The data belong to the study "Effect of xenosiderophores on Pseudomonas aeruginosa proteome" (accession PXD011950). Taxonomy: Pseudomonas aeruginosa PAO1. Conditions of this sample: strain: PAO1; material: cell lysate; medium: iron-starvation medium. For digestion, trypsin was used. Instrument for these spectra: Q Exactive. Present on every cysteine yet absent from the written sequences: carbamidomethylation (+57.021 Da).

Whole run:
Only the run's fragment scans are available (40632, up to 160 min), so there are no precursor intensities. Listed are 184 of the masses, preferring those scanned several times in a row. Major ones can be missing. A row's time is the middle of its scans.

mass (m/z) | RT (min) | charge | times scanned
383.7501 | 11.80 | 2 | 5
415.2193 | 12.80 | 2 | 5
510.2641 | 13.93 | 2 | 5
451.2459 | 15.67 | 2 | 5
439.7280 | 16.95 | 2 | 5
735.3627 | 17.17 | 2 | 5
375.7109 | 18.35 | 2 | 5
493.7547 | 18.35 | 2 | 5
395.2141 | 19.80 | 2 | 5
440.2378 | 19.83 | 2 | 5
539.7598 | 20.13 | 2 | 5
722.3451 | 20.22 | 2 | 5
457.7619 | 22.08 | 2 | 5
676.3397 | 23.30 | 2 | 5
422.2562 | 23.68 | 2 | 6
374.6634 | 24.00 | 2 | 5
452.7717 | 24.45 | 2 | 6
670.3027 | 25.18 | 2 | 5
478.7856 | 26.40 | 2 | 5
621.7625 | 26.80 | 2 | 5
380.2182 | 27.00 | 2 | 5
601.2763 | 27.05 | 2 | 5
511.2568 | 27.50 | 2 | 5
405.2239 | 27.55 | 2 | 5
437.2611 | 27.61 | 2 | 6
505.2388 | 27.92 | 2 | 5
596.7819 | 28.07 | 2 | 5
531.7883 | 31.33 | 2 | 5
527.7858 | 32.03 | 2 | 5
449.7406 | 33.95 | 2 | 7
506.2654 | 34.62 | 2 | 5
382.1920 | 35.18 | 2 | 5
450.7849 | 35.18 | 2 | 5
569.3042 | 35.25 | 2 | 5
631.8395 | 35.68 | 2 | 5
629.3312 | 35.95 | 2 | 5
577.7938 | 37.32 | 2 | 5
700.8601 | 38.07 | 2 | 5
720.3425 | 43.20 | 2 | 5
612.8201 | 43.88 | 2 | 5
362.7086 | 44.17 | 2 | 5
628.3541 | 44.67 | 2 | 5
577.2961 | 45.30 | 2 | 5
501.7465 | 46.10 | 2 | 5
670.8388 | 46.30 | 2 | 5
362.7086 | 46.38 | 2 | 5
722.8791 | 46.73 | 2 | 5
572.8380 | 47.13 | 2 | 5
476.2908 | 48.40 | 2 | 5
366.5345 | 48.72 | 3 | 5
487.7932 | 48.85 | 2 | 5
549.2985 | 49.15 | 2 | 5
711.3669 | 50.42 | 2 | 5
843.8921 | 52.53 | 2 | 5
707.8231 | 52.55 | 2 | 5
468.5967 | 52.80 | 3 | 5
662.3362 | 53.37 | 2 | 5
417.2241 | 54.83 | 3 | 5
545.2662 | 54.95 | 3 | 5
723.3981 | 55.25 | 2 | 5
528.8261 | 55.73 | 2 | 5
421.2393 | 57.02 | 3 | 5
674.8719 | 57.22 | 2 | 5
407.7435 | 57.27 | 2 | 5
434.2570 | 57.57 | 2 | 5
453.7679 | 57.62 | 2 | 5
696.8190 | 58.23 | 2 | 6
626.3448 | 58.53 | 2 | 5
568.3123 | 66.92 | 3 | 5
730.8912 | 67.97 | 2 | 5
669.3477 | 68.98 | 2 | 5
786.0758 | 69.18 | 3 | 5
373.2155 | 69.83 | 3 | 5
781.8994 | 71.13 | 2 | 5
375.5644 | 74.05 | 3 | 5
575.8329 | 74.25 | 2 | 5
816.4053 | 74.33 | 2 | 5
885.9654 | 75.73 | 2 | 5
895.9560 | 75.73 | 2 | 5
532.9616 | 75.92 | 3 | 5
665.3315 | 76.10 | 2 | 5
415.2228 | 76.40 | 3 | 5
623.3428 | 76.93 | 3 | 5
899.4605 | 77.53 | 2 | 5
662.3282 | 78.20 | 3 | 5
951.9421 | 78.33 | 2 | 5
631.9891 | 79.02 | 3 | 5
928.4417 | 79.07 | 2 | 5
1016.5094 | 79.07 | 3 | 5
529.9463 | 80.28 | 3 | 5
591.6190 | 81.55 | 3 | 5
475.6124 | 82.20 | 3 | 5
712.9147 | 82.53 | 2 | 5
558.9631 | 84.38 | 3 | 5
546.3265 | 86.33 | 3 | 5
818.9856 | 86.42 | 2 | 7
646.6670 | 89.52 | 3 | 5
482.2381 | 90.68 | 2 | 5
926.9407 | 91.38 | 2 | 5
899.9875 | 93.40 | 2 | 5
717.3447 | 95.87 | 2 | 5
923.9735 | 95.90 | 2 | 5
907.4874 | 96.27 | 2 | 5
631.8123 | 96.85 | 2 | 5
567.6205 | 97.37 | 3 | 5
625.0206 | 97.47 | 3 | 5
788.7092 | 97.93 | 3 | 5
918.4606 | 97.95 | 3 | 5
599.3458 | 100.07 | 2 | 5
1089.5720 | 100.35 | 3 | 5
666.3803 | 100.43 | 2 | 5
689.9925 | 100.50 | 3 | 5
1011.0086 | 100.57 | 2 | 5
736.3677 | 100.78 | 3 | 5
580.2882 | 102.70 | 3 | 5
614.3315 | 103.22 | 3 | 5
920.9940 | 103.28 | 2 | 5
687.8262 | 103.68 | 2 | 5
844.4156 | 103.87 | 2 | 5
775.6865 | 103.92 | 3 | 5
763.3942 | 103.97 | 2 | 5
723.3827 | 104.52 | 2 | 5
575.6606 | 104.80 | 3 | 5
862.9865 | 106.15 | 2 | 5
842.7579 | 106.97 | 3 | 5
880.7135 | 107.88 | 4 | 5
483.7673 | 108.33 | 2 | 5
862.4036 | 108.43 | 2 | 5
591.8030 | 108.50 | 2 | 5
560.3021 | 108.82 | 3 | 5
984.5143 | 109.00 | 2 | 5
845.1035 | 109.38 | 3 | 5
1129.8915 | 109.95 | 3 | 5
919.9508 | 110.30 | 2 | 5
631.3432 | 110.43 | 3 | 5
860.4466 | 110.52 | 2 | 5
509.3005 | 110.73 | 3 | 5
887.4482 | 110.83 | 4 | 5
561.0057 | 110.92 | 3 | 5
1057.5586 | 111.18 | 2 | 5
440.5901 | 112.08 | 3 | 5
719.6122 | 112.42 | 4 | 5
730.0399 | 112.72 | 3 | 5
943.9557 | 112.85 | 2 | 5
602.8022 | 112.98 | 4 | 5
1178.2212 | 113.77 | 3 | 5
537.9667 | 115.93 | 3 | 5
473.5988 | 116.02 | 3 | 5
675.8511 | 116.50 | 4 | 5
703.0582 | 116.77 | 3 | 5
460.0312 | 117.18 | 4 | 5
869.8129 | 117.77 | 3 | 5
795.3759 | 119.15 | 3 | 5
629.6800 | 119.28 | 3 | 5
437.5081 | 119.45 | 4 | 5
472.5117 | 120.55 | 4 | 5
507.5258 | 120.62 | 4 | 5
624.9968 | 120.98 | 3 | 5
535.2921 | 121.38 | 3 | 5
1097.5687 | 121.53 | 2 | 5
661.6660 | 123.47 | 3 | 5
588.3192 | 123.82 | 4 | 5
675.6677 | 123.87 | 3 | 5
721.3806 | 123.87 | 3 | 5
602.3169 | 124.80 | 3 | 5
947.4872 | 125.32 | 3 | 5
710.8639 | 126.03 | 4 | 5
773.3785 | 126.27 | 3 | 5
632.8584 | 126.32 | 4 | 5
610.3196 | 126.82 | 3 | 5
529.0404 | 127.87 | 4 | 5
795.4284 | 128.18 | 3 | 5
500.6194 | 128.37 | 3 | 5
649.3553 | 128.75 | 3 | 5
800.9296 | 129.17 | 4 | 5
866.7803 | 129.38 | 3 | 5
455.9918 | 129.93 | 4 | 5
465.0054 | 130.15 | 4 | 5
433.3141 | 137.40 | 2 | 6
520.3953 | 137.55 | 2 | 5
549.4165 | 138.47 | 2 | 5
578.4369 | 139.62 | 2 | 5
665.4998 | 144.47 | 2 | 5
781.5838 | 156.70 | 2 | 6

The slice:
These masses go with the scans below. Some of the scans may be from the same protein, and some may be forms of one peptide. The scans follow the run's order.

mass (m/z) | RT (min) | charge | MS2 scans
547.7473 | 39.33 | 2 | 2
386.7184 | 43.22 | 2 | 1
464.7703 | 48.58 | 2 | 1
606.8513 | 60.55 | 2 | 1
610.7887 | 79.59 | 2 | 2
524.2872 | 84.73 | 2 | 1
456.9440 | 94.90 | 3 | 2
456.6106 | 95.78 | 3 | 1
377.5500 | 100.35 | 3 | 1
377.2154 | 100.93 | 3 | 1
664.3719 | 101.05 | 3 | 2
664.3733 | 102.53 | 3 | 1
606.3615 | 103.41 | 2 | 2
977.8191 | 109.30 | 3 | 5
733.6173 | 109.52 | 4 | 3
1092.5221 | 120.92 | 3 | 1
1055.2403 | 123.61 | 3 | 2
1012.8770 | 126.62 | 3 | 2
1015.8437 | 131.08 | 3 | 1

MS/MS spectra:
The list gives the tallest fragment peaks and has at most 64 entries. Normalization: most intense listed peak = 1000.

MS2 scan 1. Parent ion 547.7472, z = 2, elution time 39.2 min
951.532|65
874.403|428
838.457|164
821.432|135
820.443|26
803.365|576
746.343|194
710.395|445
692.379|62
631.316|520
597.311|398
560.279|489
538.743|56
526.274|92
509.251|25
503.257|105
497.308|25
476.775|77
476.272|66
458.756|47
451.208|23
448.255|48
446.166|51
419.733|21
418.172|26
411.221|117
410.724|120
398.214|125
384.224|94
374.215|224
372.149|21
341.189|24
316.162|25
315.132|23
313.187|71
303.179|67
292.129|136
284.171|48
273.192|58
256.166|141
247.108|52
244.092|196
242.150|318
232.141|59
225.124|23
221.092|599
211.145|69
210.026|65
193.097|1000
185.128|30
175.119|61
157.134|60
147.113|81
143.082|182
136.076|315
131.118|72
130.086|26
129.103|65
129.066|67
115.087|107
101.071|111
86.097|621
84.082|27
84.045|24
Matches:
  GYAGDAGEAAGR [near certain]
From: AMB antimetabolite synthetase AmbE (ambE, Q9I1H3)
Annotated peaks: 84.045 (Imm-E-H2O); 101.071 (int AG-CO); 129.066 (int AG); 136.076 (Imm-Y); 175.119 (y1); 193.097 (a2); 221.092 (b2); 232.141 (y2); 244.092 (int AGD); 292.129 (b3); 303.179 (y3); 315.132 (int AGDA); 316.162 (y7(2+)); 374.215 (y4); 446.166 (b5-H2O); 503.257 (y5); 538.743 (precursor-H2O(2+)); 560.279 (y6); 631.316 (y7); 746.343 (y8); 803.365 (y9); 874.403 (y10)
Another precursor seems to contribute: AALQLAQGGHK, 2+, precursor 547.31. Ions: 143.082 (b2); 147.113 (y1); 256.166 (b3); 284.171 (y2); 384.224 (b4); 398.214 (y4); 497.308 (b5); 526.274 (y5); 597.311 (y6); 710.395 (y7); 838.457 (y8); 951.532 (y9)

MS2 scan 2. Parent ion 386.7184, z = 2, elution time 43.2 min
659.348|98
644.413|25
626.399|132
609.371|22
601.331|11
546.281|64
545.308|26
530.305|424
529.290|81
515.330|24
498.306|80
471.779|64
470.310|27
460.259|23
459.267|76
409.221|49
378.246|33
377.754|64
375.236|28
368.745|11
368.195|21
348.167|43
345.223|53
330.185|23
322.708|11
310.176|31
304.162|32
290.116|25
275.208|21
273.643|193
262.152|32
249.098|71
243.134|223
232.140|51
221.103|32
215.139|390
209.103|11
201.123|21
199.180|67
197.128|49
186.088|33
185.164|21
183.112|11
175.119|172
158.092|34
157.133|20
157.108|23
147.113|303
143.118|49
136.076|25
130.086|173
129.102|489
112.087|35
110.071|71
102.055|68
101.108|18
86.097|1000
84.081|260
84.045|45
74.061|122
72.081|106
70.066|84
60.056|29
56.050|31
Matches:
  LEANLGR [near certain]
From: AMB antimetabolite synthetase AmbE (ambE, Q9I1H3)
Annotated peaks: 84.045 (Imm-E-H2O); 86.097 (Imm-L/I); 102.055 (Imm-E); 112.087 (Imm-R-NH3); 157.108 (y1-H2O); 158.092 (y1-NH3); 175.119 (y1); 186.088 (int AN); 215.139 (a2); 232.140 (y2); 243.134 (b2); 345.223 (y3); 459.267 (y4); 530.305 (y5); 659.348 (y6)

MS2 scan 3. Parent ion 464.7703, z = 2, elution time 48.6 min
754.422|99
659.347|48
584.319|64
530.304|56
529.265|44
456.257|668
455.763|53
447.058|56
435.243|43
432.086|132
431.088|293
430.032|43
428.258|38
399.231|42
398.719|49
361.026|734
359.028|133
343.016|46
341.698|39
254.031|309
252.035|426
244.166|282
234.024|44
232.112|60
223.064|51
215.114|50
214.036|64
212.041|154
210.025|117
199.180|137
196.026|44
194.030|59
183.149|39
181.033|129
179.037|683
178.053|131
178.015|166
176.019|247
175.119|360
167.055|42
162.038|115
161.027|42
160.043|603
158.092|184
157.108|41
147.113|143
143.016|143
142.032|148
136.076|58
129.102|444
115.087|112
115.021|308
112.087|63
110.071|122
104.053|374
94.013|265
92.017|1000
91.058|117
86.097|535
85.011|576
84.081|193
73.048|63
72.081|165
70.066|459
Against scan 2, this peptide measures about 156.10 Da heavier. Recurring here: that scan's y1, y5 and y6. Shifted by that mass: scan 2's b2 to 399.231 (b3 here).
Matches:
  RLEANLGR [toss-up]
From: AMB antimetabolite synthetase AmbE (ambE, Q9I1H3), if the peptide is right
Annotated peaks: 86.097 (Imm-L/I); 112.087 (Imm-R-NH3); 157.108 (y1-H2O); 158.092 (y1-NH3); 175.119 (y1); 215.114 (y2-NH3); 399.231 (b3); 455.763 (precursor-H2O(2+)); 456.257 (precursor-NH3(2+)); 530.304 (y5); 584.319 (b5); 659.347 (y6); 754.422 (b7)

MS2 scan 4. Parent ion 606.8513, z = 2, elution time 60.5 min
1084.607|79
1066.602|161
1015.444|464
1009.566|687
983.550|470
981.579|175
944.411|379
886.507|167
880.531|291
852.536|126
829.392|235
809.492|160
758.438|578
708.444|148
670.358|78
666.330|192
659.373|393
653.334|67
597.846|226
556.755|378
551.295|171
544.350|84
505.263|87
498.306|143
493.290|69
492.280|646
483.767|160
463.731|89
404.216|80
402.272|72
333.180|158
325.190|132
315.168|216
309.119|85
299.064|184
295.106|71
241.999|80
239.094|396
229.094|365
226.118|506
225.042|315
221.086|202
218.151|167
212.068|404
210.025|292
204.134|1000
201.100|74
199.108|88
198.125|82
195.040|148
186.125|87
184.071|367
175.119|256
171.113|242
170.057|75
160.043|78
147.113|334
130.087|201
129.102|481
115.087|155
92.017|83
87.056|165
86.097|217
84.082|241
Matches:
  VERLPLTAEGK [near certain]
From: AMB antimetabolite synthetase AmbE (ambE, Q9I1H3)
Annotated peaks: 84.082 (Imm-K-NH3); 86.097 (Imm-L/I); 129.102 (y1-H2O); 130.087 (y1-NH3); 147.113 (y1); 186.125 (y2-H2O); 204.134 (y2); 315.168 (y3-H2O); 333.180 (y3); 404.216 (y4); 498.306 (b4); 505.263 (y5); 597.846 (precursor-H2O(2+)); 708.444 (b6); 809.492 (b7); 852.536 (a8); 880.531 (b8); 981.579 (a9); 1009.566 (b9); 1066.602 (b10)
Another precursor seems to contribute: NNPQVDAAALAK, 2+, precursor 606.32. Ions: 218.151 (y2); 229.094 (b2); 402.272 (y4); 544.350 (y6); 659.373 (y7); 886.507 (y9); 983.550 (y10)

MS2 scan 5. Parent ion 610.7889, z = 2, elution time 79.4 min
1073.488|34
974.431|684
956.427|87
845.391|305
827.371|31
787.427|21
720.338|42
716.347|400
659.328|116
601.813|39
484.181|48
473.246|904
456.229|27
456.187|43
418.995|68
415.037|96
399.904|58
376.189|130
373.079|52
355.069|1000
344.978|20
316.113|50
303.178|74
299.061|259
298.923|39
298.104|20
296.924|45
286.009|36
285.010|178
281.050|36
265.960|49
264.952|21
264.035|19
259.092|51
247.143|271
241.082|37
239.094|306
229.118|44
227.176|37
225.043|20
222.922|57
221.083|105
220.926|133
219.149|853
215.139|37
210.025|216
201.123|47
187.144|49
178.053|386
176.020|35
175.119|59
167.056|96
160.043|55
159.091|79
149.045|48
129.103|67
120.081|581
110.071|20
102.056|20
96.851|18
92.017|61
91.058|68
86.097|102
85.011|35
Matches:
  FVEEGWPGSGR [near certain]
From: AMB antimetabolite synthetase AmbE (ambE, Q9I1H3)
Annotated peaks: 102.056 (Imm-E); 120.081 (Imm-F); 159.091 (Imm-W); 175.119 (y1); 201.123 (int VE-CO); 219.149 (a2); 229.118 (int VE); 241.082 (int EE-H2O); 247.143 (b2); 259.092 (int EE); 298.104 (int EEG-H2O); 316.113 (int EEG); 376.189 (b3); 473.246 (y5); 659.328 (y6); 716.347 (y7); 827.371 (b7-H2O); 845.391 (b7); 956.427 (y9-H2O); 974.431 (y9); 1073.488 (y10)

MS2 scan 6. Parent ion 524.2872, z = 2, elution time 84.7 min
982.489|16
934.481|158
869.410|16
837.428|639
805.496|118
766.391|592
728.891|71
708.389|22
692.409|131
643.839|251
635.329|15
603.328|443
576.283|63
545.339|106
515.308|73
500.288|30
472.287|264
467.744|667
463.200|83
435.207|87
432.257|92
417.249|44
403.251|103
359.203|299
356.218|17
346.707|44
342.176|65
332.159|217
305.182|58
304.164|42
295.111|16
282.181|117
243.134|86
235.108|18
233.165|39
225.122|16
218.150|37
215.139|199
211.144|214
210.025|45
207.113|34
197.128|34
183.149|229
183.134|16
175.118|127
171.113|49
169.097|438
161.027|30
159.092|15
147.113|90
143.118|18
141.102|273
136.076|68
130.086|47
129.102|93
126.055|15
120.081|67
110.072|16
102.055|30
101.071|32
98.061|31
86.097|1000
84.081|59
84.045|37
Matches:
  LPAYMLPSR [near certain]
From: AMB antimetabolite synthetase AmbE (ambE, Q9I1H3)
Annotated peaks: 86.097 (Imm-L/I); 136.076 (Imm-Y); 141.102 (int PA-CO); 169.097 (int PA); 175.118 (y1); 183.149 (a2); 207.113 (int AY-CO); 211.144 (b2); 235.108 (int AY); 282.181 (b3); 295.111 (int YM); 332.159 (int PAY); 342.176 (y3-NH3); 359.203 (y3); 463.200 (int PAYM); 467.744 (y8(2+)); 472.287 (y4); 576.283 (b5); 603.328 (y5); 766.391 (y6); 837.428 (y7); 934.481 (y8)

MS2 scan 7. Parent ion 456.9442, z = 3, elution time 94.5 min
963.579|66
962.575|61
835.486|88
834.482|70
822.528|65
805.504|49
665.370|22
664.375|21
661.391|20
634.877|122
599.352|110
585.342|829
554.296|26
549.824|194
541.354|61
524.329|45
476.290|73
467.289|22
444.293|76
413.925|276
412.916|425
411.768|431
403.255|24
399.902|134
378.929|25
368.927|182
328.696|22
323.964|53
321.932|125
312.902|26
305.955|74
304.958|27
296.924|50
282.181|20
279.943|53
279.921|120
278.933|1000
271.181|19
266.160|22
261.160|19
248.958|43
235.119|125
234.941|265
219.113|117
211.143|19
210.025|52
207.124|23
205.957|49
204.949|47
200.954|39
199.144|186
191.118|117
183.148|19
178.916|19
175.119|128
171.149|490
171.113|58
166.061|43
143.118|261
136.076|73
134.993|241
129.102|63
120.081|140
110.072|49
Matches:
  VVAFEPLAPIRR isolated at M+1 [near certain]
From: AMB antimetabolite synthetase AmbE (ambE, Q9I1H3)
Annotated peaks: 120.081 (Imm-F); 171.149 (a2); 175.119 (y1); 199.144 (b2); 271.181 (y4(2+)); 282.181 (int PLA); 403.255 (y7-NH3(2+)); 411.768 (y7(2+)); 467.289 (y8-H2O(2+)); 476.290 (y8(2+)); 524.329 (y4-NH3); 541.354 (y4); 549.824 (y9(2+)); 585.342 (y10(2+)); 634.877 (y11(2+)); 805.504 (y7-NH3); 822.528 (y7)

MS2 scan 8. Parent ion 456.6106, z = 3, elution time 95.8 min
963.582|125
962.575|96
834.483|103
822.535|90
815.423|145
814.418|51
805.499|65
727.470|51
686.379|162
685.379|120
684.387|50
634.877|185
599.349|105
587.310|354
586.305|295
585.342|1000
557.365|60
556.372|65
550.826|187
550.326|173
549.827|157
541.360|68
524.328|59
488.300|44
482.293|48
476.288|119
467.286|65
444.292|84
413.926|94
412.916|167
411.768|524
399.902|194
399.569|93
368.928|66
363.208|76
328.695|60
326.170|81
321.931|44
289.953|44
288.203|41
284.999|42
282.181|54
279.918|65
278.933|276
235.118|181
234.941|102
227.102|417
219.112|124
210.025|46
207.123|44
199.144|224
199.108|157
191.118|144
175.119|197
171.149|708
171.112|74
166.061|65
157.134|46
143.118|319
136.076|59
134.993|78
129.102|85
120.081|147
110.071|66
Matches:
  VVAFEPLAPIRR [near certain]
From: AMB antimetabolite synthetase AmbE (ambE, Q9I1H3)
Annotated peaks: 120.081 (Imm-F); 171.149 (a2); 175.119 (y1); 199.144 (b2); 282.181 (int PLA); 411.768 (y7(2+)); 467.286 (y8-H2O(2+)); 476.288 (y8(2+)); 524.328 (y4-NH3); 541.360 (y4); 549.827 (y9(2+)); 550.326 (y9(2+) iso1); 550.826 (y9(2+) iso2); 585.342 (y10(2+)); 634.877 (y11(2+)); 805.499 (y7-NH3); 822.535 (y7)

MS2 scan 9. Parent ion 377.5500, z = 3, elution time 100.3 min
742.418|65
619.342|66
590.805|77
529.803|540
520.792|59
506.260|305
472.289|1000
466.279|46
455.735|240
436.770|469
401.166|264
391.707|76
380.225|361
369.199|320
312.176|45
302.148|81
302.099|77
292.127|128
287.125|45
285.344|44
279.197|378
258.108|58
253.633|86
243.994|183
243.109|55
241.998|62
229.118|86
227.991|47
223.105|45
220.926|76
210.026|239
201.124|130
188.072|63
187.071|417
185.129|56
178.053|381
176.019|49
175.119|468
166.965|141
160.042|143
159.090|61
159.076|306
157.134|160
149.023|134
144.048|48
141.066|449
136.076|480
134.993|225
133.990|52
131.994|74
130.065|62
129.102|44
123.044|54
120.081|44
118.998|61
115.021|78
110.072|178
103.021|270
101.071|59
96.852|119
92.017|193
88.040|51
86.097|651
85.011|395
Matches:
  ADALSDLLRR isolated at M+1 [near certain]
From: AMB antimetabolite synthetase AmbE (ambE, Q9I1H3)
Annotated peaks: 86.097 (Imm-L/I); 88.040 (Imm-D); 157.134 (int AL-CO); 159.076 (a2); 175.119 (y1); 185.129 (int AL); 187.071 (b2); 188.072 (b2 iso1); 201.124 (int LS); 229.118 (int DL); 258.108 (b3); 279.197 (y4(2+)); 380.225 (y6(2+)); 436.770 (y7(2+)); 472.289 (y8(2+)); 520.792 (y9-H2O(2+)); 529.803 (y9(2+)); 742.418 (y6-NH3)

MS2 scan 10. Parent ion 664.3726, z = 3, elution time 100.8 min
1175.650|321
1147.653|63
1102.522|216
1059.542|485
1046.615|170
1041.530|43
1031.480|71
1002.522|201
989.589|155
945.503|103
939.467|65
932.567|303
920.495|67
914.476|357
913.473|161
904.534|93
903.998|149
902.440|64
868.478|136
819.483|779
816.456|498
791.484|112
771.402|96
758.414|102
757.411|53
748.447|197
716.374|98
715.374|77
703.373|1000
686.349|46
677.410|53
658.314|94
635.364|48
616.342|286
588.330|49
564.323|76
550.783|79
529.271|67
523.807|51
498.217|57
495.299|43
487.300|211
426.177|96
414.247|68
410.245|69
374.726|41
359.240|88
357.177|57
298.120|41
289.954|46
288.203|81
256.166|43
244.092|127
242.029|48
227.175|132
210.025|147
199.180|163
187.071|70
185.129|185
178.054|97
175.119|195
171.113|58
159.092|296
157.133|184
Matches:
  ALAPRPAAALGGELSEQALR [near certain]
From: AMB antimetabolite synthetase AmbE (ambE, Q9I1H3)
Annotated peaks: 157.133 (a2); 171.113 (int LG); 175.119 (y1); 185.129 (b2); 187.071 (int GE); 244.092 (int GGE); 256.166 (b3); 288.203 (y2); 357.177 (int LGGE); 359.240 (y3); 374.726 (b8(2+)); 410.245 (b9(2+)); 487.300 (y4); 495.299 (b11(2+)); 523.807 (b12(2+)); 564.323 (int PRPAAA); 588.330 (b13(2+)); 616.342 (y5); 677.410 (b7); 686.349 (y6-NH3); 703.373 (y6); 748.447 (b8); 791.484 (a9); 816.456 (y7); 819.483 (b9); 868.478 (y17(2+)); 903.998 (y18(2+)); 932.567 (b10); 945.503 (y8); 989.589 (b11); 1002.522 (y9); 1041.530 (y10-H2O); 1046.615 (b12); 1059.542 (y10); 1147.653 (a13); 1175.650 (b13)

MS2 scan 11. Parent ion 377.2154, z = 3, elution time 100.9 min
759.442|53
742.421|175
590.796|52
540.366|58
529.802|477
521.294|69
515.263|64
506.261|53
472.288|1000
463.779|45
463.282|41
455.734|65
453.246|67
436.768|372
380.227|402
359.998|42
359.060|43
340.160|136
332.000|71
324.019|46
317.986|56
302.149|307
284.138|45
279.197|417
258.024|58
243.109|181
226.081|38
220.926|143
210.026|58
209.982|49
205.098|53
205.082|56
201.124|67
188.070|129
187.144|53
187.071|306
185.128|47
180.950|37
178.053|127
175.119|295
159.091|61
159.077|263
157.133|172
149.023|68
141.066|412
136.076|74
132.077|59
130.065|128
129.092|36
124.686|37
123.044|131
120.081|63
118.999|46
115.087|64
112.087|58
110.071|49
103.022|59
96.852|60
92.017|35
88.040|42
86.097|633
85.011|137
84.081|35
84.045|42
Matches:
  ADALSDLLRR [near certain]
From: AMB antimetabolite synthetase AmbE (ambE, Q9I1H3)
Annotated peaks: 86.097 (Imm-L/I); 88.040 (Imm-D); 112.087 (Imm-R-NH3); 157.133 (int AL-CO); 159.077 (a2); 175.119 (y1); 185.128 (int AL); 187.071 (b2); 201.124 (int LS); 279.197 (y4(2+)); 380.227 (y6(2+)); 436.768 (y7(2+)); 463.282 (y8-H2O(2+)); 463.779 (y8-H2O(2+) iso1); 472.288 (y8(2+)); 529.802 (y9(2+)); 540.366 (y4-NH3); 742.421 (y6-NH3); 759.442 (y6)

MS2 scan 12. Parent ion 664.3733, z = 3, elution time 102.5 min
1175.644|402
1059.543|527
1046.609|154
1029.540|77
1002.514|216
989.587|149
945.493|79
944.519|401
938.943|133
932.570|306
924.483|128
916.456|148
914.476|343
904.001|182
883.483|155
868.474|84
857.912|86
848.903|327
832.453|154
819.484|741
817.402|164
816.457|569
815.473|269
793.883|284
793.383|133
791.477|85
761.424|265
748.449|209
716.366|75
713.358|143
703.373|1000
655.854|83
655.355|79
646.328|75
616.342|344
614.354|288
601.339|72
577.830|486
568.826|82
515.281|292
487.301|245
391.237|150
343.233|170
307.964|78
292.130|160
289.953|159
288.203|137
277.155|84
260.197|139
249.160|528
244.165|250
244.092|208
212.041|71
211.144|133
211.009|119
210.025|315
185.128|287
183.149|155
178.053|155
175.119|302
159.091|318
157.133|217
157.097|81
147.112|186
Same precursor as scan 10, but 2 min later. Shared peaks include scan 10's y5, y6, y7, y8, y9, y10, y17(2+) and y18(2+).
Matches:
  ALAPRPAAALGGELSEQALR [near certain]
From: AMB antimetabolite synthetase AmbE (ambE, Q9I1H3)
Annotated peaks: 157.133 (a2); 175.119 (y1); 185.128 (b2); 244.092 (int GGE); 288.203 (y2); 487.301 (y4); 616.342 (y5); 703.373 (y6); 748.449 (b8); 816.457 (y7); 819.484 (b9); 868.474 (y17(2+)); 904.001 (y18(2+)); 932.570 (b10); 945.493 (y8); 989.587 (b11); 1002.514 (y9); 1046.609 (b12); 1059.543 (y10); 1175.644 (b13)
Another precursor seems to contribute: GVAGDLGTAEGCAAFVAAEPK, 3+, precursor 664.32. Ions: 147.112 (y1); 157.097 (b2); 244.165 (y2); 515.281 (y5); 614.354 (y6); 761.424 (y7); 832.453 (y8)

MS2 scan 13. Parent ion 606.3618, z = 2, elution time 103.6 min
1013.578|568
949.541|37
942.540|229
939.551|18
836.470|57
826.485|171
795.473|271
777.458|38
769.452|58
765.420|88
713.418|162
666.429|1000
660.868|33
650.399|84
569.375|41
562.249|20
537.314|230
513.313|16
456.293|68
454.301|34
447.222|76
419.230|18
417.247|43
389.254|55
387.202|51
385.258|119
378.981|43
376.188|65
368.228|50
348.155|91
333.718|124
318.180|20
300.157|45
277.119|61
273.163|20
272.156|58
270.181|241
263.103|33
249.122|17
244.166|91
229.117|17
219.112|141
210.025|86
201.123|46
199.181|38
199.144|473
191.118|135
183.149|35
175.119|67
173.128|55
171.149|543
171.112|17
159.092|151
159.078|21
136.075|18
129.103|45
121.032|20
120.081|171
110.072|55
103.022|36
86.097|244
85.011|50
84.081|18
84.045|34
Compared with scan 8, this peptide measures about 156.10 Da lighter. The peaks in common include scan 8's b2 and y1. Shifted by that mass, divided by the ion's charge: that scan's y4 to 385.258 (y3 here), y7 to 666.429 (y6 here), y7(2+) to 333.718 (y6(2+) here).
Matches:
  VVAFEPLAPIR [near certain]
From: AMB antimetabolite synthetase AmbE (ambE, Q9I1H3)
Annotated peaks: 84.045 (Imm-E-H2O); 86.097 (Imm-L/I); 120.081 (Imm-F); 171.112 (int VA); 171.149 (a2); 175.119 (y1); 191.118 (int AF-CO); 199.144 (b2); 219.112 (int AF); 249.122 (int FE-CO); 270.181 (b3); 277.119 (int FE); 318.180 (int VAF); 333.718 (y6(2+)); 348.155 (int AFE); 368.228 (y3-NH3); 385.258 (y3); 389.254 (a4); 417.247 (b4); 447.222 (int VAFE); 456.293 (y4); 569.375 (y5); 666.429 (y6); 777.458 (y7-H2O); 795.473 (y7); 942.540 (y8); 1013.578 (y9)

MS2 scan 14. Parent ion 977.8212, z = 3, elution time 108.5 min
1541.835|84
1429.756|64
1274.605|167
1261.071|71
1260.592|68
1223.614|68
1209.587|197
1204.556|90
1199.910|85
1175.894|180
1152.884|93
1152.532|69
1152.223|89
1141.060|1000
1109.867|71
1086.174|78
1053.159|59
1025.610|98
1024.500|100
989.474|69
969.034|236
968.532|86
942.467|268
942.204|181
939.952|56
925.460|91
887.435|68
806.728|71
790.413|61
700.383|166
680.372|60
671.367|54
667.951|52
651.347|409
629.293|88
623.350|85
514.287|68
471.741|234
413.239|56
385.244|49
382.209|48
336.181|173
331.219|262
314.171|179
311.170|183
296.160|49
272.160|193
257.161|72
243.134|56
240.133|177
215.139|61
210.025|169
Matches:
  SALLEHPAVGEAAVLTDEADAAEPGADRR [very likely]
From: AMB antimetabolite synthetase AmbE (ambE, Q9I1H3)
Annotated peaks: 215.139 (int LT); 243.134 (int LE); 272.160 (b3); 331.219 (y2); 336.181 (y6(2+)); 385.244 (b4); 471.741 (y9(2+)); 514.287 (b5); 623.350 (a6); 629.293 (y12(2+)); 651.347 (b6); 671.367 (y6); 887.435 (y26(3+)); 925.460 (y9-NH3); 942.467 (y9); 1141.060 (y23(2+)); 1209.587 (y24(2+)); 1541.835 (b16-H2O)

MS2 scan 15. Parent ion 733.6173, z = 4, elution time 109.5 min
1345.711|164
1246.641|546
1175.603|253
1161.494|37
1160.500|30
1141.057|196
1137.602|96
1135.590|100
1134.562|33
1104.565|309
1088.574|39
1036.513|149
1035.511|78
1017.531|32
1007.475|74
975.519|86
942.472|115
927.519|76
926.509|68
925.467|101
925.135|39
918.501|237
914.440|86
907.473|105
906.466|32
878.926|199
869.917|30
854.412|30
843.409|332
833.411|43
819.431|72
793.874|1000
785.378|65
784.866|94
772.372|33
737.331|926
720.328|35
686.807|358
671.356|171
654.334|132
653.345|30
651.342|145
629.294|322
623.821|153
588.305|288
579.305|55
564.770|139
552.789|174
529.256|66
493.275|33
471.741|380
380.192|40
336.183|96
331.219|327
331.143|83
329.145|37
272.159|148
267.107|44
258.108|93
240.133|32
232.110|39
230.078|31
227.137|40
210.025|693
The same neutral mass as scan 14, in a different charge state. Recurring here: that scan's b6, y2, y6, y6(2+), y9, y9(2+), y12(2+) and y23(2+).
Matches:
  SALLEHPAVGEAAVLTDEADAAEPGADRR [near certain]
From: AMB antimetabolite synthetase AmbE (ambE, Q9I1H3)
Annotated peaks: 258.108 (int GEA); 267.107 (int EH); 272.159 (b3); 329.145 (int GEAA); 331.219 (y2); 336.183 (y6(2+)); 380.192 (int LEH); 471.741 (y9(2+)); 493.275 (int LLEH); 529.256 (y10(2+)); 552.789 (b11(2+)); 564.770 (y11(2+)); 579.305 (b12-H2O(2+)); 588.305 (b12(2+)); 623.821 (b13(2+)); 629.294 (y12(2+)); 651.342 (b6); 653.345 (y6-H2O); 654.334 (y6-NH3); 671.356 (y6); 686.807 (y13(2+)); 737.331 (y14(2+)); 784.866 (y15-H2O(2+)); 793.874 (y15(2+)); 819.431 (b8); 843.409 (y16(2+)); 854.412 (y8-NH3); 869.917 (y17-H2O(2+)); 878.926 (y17(2+)); 914.440 (y18(2+)); 918.501 (b9); 925.135 (y27(3+)); 925.467 (y27(3+) iso1); 942.472 (y9); 975.519 (b10); 1007.475 (y20(2+)); 1104.565 (b11); 1141.057 (y23(2+)); 1175.603 (b12); 1246.641 (b13); 1345.711 (b14)

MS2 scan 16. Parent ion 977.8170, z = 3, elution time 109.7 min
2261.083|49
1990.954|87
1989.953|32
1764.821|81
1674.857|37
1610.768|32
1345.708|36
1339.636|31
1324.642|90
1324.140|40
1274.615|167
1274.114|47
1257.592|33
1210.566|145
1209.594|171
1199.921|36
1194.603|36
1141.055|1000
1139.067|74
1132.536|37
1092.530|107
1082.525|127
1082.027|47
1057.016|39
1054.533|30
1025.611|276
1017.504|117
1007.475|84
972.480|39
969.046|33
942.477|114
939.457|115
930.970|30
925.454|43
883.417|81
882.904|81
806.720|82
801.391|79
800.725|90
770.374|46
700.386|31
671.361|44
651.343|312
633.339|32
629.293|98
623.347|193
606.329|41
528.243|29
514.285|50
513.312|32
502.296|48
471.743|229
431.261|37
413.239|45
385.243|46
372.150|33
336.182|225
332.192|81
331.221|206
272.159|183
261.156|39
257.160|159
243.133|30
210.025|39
Same neutral mass as scan 15, at another charge and at about the same time. The peaks in common include that scan's y2, y6, y6(2+), y9, y9(2+), y12(2+), y20(2+) and y23(2+).
Matches:
  SALLEHPAVGEAAVLTDEADAAEPGADRR [very likely]
From: AMB antimetabolite synthetase AmbE (ambE, Q9I1H3)
Annotated peaks: 243.133 (int LE); 272.159 (b3); 331.221 (y2); 336.182 (y6(2+)); 385.243 (b4); 471.743 (y9(2+)); 514.285 (b5); 623.347 (a6); 629.293 (y12(2+)); 633.339 (b6-H2O); 651.343 (b6); 671.361 (y6); 925.454 (y9-NH3); 942.477 (y9); 1007.475 (y20(2+)); 1057.016 (y21(2+)); 1092.530 (y22(2+)); 1132.536 (y23-NH3(2+)); 1141.055 (y23(2+)); 1209.594 (y24(2+)); 1257.592 (y12); 1274.114 (y25(2+)); 1345.708 (b14); 1674.857 (b17); 1989.953 (b20); 2261.083 (b23)

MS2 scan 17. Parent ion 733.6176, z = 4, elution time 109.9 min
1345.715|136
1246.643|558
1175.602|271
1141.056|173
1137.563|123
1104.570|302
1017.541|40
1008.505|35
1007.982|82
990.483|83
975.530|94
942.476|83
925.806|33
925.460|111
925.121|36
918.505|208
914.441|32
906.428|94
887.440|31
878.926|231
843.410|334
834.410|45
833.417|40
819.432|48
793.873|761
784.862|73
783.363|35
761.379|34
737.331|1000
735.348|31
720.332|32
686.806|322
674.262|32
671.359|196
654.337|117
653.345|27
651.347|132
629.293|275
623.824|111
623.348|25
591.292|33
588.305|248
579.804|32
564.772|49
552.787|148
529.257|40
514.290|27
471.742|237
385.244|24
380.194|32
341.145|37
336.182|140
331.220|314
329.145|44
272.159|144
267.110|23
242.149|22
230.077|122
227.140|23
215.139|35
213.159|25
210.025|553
The same neutral mass as scan 14, in a different charge state. The peaks in common include scan 14's y2, y6, y6(2+), y9, y9(2+), y12(2+), y23(2+) and y26(3+).
Matches:
  SALLEHPAVGEAAVLTDEADAAEPGADRR [near certain]
From: AMB antimetabolite synthetase AmbE (ambE, Q9I1H3)
Annotated peaks: 213.159 (int VL); 215.139 (int LT); 242.149 (int AAV); 267.110 (int EH); 272.159 (b3); 329.145 (int GEAA); 331.220 (y2); 336.182 (y6(2+)); 341.145 (int PGAD); 380.194 (int LEH); 385.244 (b4); 471.742 (y9(2+)); 514.290 (b5); 529.257 (y10(2+)); 552.787 (b11(2+)); 564.772 (y11(2+)); 588.305 (b12(2+)); 623.348 (a6); 623.824 (b13(2+)); 629.293 (y12(2+)); 651.347 (b6); 653.345 (y6-H2O); 654.337 (y6-NH3); 671.359 (y6); 686.806 (y13(2+)); 737.331 (y14(2+)); 783.363 (y7-NH3); 784.862 (y15-H2O(2+)); 793.873 (y15(2+)); 819.432 (b8); 834.410 (y16-H2O(2+)); 843.410 (y16(2+)); 878.926 (y17(2+)); 887.440 (y26(3+)); 914.441 (y18(2+)); 918.505 (b9); 925.121 (y27(3+)); 925.460 (y9-NH3); 942.476 (y9); 975.530 (b10); 1104.570 (b11); 1141.056 (y23(2+)); 1175.602 (b12); 1246.643 (b13); 1345.715 (b14)

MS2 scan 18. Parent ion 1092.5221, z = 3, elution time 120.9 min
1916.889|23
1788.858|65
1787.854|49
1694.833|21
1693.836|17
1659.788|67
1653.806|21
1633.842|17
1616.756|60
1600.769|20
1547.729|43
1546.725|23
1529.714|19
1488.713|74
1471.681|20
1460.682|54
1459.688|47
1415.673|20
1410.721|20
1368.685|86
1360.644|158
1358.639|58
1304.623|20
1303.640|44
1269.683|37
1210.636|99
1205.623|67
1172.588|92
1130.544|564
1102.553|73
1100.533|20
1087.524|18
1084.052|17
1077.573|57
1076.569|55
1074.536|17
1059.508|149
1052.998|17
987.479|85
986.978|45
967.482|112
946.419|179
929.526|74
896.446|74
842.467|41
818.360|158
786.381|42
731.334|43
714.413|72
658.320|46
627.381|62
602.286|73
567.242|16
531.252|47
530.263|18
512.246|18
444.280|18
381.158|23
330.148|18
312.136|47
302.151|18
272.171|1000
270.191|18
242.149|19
Matches:
  RLPEGLDDAYPMTSLQQGMLLQSEASGDPR [very likely]
From: AMB antimetabolite synthetase AmbE (ambE, Q9I1H3)
Annotated peaks: 242.149 (int LQ); 270.191 (b2); 272.171 (y2); 302.151 (int GML); 312.136 (int PMT-H2O); 330.148 (int PMT); 530.263 (y10(2+)); 531.252 (y5); 602.286 (y6); 658.320 (int PMTSLQ); 731.334 (y7); 818.360 (y8); 896.446 (b8); 946.419 (y9); 967.482 (b9); 986.978 (b18(2+)); 987.479 (b18(2+) iso1); 1059.508 (y10); 1100.533 (b20-NH3(2+)); 1102.553 (a10); 1130.544 (b10); 1172.588 (y11); 1303.640 (y12); 1358.639 (b12); 1360.644 (y13); 1459.688 (b13); 1460.682 (b13 iso1); 1471.681 (y14-NH3); 1488.713 (y14); 1529.714 (b14-NH3); 1546.725 (b14); 1616.756 (y15); 1659.788 (b15); 1787.854 (b16); 1788.858 (b16 iso1)

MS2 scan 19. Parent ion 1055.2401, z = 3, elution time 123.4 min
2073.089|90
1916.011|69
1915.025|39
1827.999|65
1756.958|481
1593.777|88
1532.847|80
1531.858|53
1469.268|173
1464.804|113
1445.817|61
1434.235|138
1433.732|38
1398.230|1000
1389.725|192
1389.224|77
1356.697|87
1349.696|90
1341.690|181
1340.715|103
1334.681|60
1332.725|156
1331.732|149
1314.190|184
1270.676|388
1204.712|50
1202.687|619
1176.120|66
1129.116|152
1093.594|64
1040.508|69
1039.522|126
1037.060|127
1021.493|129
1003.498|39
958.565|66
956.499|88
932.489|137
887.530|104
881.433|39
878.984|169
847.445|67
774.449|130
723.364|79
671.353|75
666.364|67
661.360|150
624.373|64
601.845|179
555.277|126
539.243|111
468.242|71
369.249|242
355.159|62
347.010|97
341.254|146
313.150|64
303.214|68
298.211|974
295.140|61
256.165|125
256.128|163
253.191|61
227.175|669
Matches:
  LLAAPASPADALGTSAPQSLEPFALLSAAERK [near certain]
From: AMB antimetabolite synthetase AmbE (ambE, Q9I1H3)
Annotated peaks: 227.175 (b2); 256.128 (int PAS); 256.165 (int LAA); 295.140 (int PQS-H2O); 298.211 (b3); 303.214 (y2); 313.150 (int PQS); 341.254 (a4); 355.159 (int PADA); 369.249 (b4); 468.242 (int PADAL); 539.243 (int PASPAD); 555.277 (int PQSLE); 601.845 (y11(2+)); 624.373 (b7); 661.360 (y6); 666.364 (y12(2+)); 774.449 (y7); 878.984 (y16(2+)); 887.530 (y8); 958.565 (y9); 1037.060 (y20(2+)); 1093.594 (y21(2+)); 1129.116 (y22(2+)); 1202.687 (y11); 1270.676 (y25(2+)); 1314.190 (y26(2+)); 1331.732 (y12); 1332.725 (y12 iso1); 1340.715 (y27-H2O(2+)); 1349.696 (y27(2+)); 1389.224 (y28-H2O(2+)); 1389.725 (b16-H2O); 1398.230 (y28(2+)); 1433.732 (y29(2+)); 1469.268 (y30(2+)); 1531.858 (y14); 1756.958 (y16); 1827.999 (y17); 1915.025 (y18); 2073.089 (y20)

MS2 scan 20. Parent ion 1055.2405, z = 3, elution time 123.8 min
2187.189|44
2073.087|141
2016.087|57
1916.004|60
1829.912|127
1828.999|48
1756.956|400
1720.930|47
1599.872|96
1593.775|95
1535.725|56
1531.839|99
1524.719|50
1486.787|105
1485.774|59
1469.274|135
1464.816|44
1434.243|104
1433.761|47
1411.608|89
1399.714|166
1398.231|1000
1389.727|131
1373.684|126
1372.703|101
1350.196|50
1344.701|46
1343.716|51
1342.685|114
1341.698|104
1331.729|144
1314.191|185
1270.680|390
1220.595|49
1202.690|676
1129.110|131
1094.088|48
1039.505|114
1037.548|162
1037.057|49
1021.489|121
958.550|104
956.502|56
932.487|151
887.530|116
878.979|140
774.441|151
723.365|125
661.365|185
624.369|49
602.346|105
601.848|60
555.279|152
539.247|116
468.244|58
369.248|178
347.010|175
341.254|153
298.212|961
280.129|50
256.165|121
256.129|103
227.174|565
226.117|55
Same precursor as scan 19 and at about the same time. The peaks in common include that scan's y20, y20(2+), y22(2+), y25(2+), y26(2+), y28(2+), y29(2+) and y30(2+).
Matches:
  LLAAPASPADALGTSAPQSLEPFALLSAAERK [near certain]
From: AMB antimetabolite synthetase AmbE (ambE, Q9I1H3)
Annotated peaks: 226.117 (int PQ); 227.174 (b2); 256.129 (int PAS); 256.165 (int LAA); 298.212 (b3); 341.254 (a4); 369.248 (b4); 468.244 (int PADAL); 539.247 (int PASPAD); 555.279 (int PQSLE); 601.848 (y11(2+)); 624.369 (b7); 661.365 (y6); 774.441 (y7); 878.979 (y16(2+)); 887.530 (y8); 958.550 (y9); 1037.057 (y20(2+)); 1129.110 (y22(2+)); 1202.690 (y11); 1270.680 (y25(2+)); 1314.191 (y26(2+)); 1331.729 (y12); 1389.727 (b16-H2O); 1398.231 (y28(2+)); 1433.761 (y29(2+)); 1469.274 (y30(2+)); 1486.787 (b17-H2O); 1531.839 (y14); 1756.956 (y16); 2016.087 (y19); 2073.087 (y20)

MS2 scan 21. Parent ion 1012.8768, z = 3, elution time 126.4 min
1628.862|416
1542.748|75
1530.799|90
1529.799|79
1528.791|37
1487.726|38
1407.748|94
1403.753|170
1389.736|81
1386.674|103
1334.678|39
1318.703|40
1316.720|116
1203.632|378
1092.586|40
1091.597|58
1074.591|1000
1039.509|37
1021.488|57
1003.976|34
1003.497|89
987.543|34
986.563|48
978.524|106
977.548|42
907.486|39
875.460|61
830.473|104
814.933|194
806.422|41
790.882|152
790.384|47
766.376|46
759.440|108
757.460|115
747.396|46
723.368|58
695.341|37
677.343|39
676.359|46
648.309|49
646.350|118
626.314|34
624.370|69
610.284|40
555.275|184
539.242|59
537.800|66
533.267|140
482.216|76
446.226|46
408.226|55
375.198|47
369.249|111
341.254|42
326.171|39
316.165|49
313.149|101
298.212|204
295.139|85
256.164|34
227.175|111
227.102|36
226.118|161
Matches:
  LLAAPASPADALGTSAPQSLEPFALLSAAER isolated at M+1 [near certain]
From: AMB antimetabolite synthetase AmbE (ambE, Q9I1H3)
Annotated peaks: 226.118 (int PQ); 227.102 (int EP); 227.175 (b2); 256.164 (int LAA); 295.139 (int PQS-H2O); 298.212 (b3); 313.149 (int PQS); 316.165 (int PFA); 341.254 (a4); 369.249 (b4); 375.198 (y3); 533.267 (y5); 537.800 (y10(2+)); 539.242 (int PASPAD); 555.275 (int PQSLE); 624.370 (b7); 646.350 (y6); 759.440 (y7); 806.422 (y15-NH3(2+)); 814.933 (y15(2+)); 830.473 (y8); 907.486 (b10); 977.548 (y9); 978.524 (b11); 1074.591 (y10); 1091.597 (b12); 1203.632 (y11); 1316.720 (y12); 1318.703 (b15-H2O); 1389.736 (b16-H2O); 1403.753 (y13); 1407.748 (b16); 1628.862 (y15)

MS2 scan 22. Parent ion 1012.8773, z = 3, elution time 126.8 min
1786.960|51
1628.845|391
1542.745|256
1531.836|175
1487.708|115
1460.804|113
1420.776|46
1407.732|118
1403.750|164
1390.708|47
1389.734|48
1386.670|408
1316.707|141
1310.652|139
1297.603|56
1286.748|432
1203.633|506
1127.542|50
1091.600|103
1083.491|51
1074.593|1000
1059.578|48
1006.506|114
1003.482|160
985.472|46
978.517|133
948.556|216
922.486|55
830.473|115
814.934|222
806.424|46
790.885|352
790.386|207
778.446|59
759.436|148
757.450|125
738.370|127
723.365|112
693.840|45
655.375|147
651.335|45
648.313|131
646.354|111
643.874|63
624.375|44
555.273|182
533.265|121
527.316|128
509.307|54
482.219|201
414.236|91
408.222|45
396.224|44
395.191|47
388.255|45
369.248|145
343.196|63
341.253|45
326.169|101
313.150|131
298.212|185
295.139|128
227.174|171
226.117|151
Matches:
  LLAAPASPADALGTSAPQSLEPFALLSAAER isolated at M+1 [near certain]
From: AMB antimetabolite synthetase AmbE (ambE, Q9I1H3)
Annotated peaks: 226.117 (int PQ); 227.174 (b2); 295.139 (int PQS-H2O); 298.212 (b3); 313.150 (int PQS); 341.253 (a4); 343.196 (int ALGT); 369.248 (b4); 533.265 (y5); 555.273 (int PQSLE); 624.375 (b7); 646.354 (y6); 759.436 (y7); 806.424 (y15-NH3(2+)); 814.934 (y15(2+)); 830.473 (y8); 978.517 (b11); 1074.593 (y10); 1091.600 (b12); 1203.633 (y11); 1316.707 (y12); 1389.734 (b16-H2O); 1403.750 (y13); 1407.732 (b16); 1531.836 (y14); 1628.845 (y15); 1786.960 (y17)

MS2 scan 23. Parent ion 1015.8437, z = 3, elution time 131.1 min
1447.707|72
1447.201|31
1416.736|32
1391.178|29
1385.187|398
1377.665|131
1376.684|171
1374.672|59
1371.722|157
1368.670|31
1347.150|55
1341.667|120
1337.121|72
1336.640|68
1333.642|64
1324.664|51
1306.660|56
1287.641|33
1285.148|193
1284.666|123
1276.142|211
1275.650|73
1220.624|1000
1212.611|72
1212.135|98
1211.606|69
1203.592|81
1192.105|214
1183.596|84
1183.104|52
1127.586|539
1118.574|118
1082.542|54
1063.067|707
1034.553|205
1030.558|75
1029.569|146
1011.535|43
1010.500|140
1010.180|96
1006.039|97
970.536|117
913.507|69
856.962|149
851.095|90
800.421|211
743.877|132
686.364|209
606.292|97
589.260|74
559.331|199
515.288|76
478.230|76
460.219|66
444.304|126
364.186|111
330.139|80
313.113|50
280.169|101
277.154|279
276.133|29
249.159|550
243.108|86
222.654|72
Matches:
  YLSNQGEEGGANLLLDNIDEILDDRLR [near certain]
From: AMB antimetabolite synthetase AmbE (ambE, Q9I1H3)
Annotated peaks: 222.654 (y3(2+)); 243.108 (int NQ); 249.159 (a2); 277.154 (b2); 280.169 (y4(2+)); 330.139 (int SNQ); 364.186 (b3); 444.304 (y3); 460.219 (b4-H2O); 478.230 (b4); 515.288 (y8(2+)); 559.331 (y4); 589.260 (b5-NH3); 606.292 (b5); 686.364 (y11(2+)); 743.877 (y12(2+)); 800.421 (y13(2+)); 856.962 (y14(2+)); 913.507 (y15(2+)); 1006.039 (y17(2+)); 1029.569 (y8); 1034.553 (y18(2+)); 1063.067 (y19(2+)); 1118.574 (y20-H2O(2+)); 1127.586 (y20(2+)); 1183.104 (y21-H2O(2+)); 1183.596 (y21-NH3(2+)); 1192.105 (y21(2+)); 1211.606 (y22-H2O(2+)); 1220.624 (y22(2+)); 1275.650 (y23-H2O(2+)); 1276.142 (y23-NH3(2+)); 1341.667 (y24(2+)); 1371.722 (y11); 1376.684 (y25-NH3(2+)); 1385.187 (y25(2+))

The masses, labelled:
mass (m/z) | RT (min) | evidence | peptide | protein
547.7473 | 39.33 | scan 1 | GYAGDAGEAAGR | ambE
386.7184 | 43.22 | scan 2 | LEANLGR | ambE
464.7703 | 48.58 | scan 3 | RLEANLGR (uncertain) | ambE, if the peptide is right
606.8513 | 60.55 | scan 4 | VERLPLTAEGK | ambE
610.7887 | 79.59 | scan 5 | FVEEGWPGSGR | ambE
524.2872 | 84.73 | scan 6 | LPAYMLPSR | ambE
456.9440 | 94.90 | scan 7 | VVAFEPLAPIRR isolated at M+1 | ambE
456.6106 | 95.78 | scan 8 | VVAFEPLAPIRR | ambE
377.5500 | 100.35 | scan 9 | ADALSDLLRR isolated at M+1 | ambE
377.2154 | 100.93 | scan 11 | ADALSDLLRR | ambE
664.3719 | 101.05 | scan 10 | ALAPRPAAALGGELSEQALR | ambE
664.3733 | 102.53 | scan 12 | ALAPRPAAALGGELSEQALR | ambE
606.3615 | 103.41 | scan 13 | VVAFEPLAPIR | ambE
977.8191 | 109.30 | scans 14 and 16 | SALLEHPAVGEAAVLTDEADAAEPGADRR | ambE
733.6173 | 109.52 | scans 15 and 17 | SALLEHPAVGEAAVLTDEADAAEPGADRR | ambE
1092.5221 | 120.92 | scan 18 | RLPEGLDDAYPMTSLQQGMLLQSEASGDPR | ambE
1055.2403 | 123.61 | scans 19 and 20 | LLAAPASPADALGTSAPQSLEPFALLSAAERK | ambE
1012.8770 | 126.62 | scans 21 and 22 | LLAAPASPADALGTSAPQSLEPFALLSAAER isolated at M+1 | ambE
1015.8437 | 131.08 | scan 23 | YLSNQGEEGGANLLLDNIDEILDDRLR | ambE

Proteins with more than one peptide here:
- Scans 1, 2, 4, 5, 6, 7, 8, 9, 10, 11, 12, 13, 14, 15, 16, 17, 18, 19, 20, 21, 22 and 23: 14 peptides of AMB antimetabolite synthetase AmbE (ambE, Q9I1H3). These scans cover residues 797-819, 859-887, 971-982, 984-990, 1039-1065, 1133-1142, 1182-1201, 1208-1216, 1220-1230 and 1320-1381 of its 2124 residues. Scan 3 may belong here too.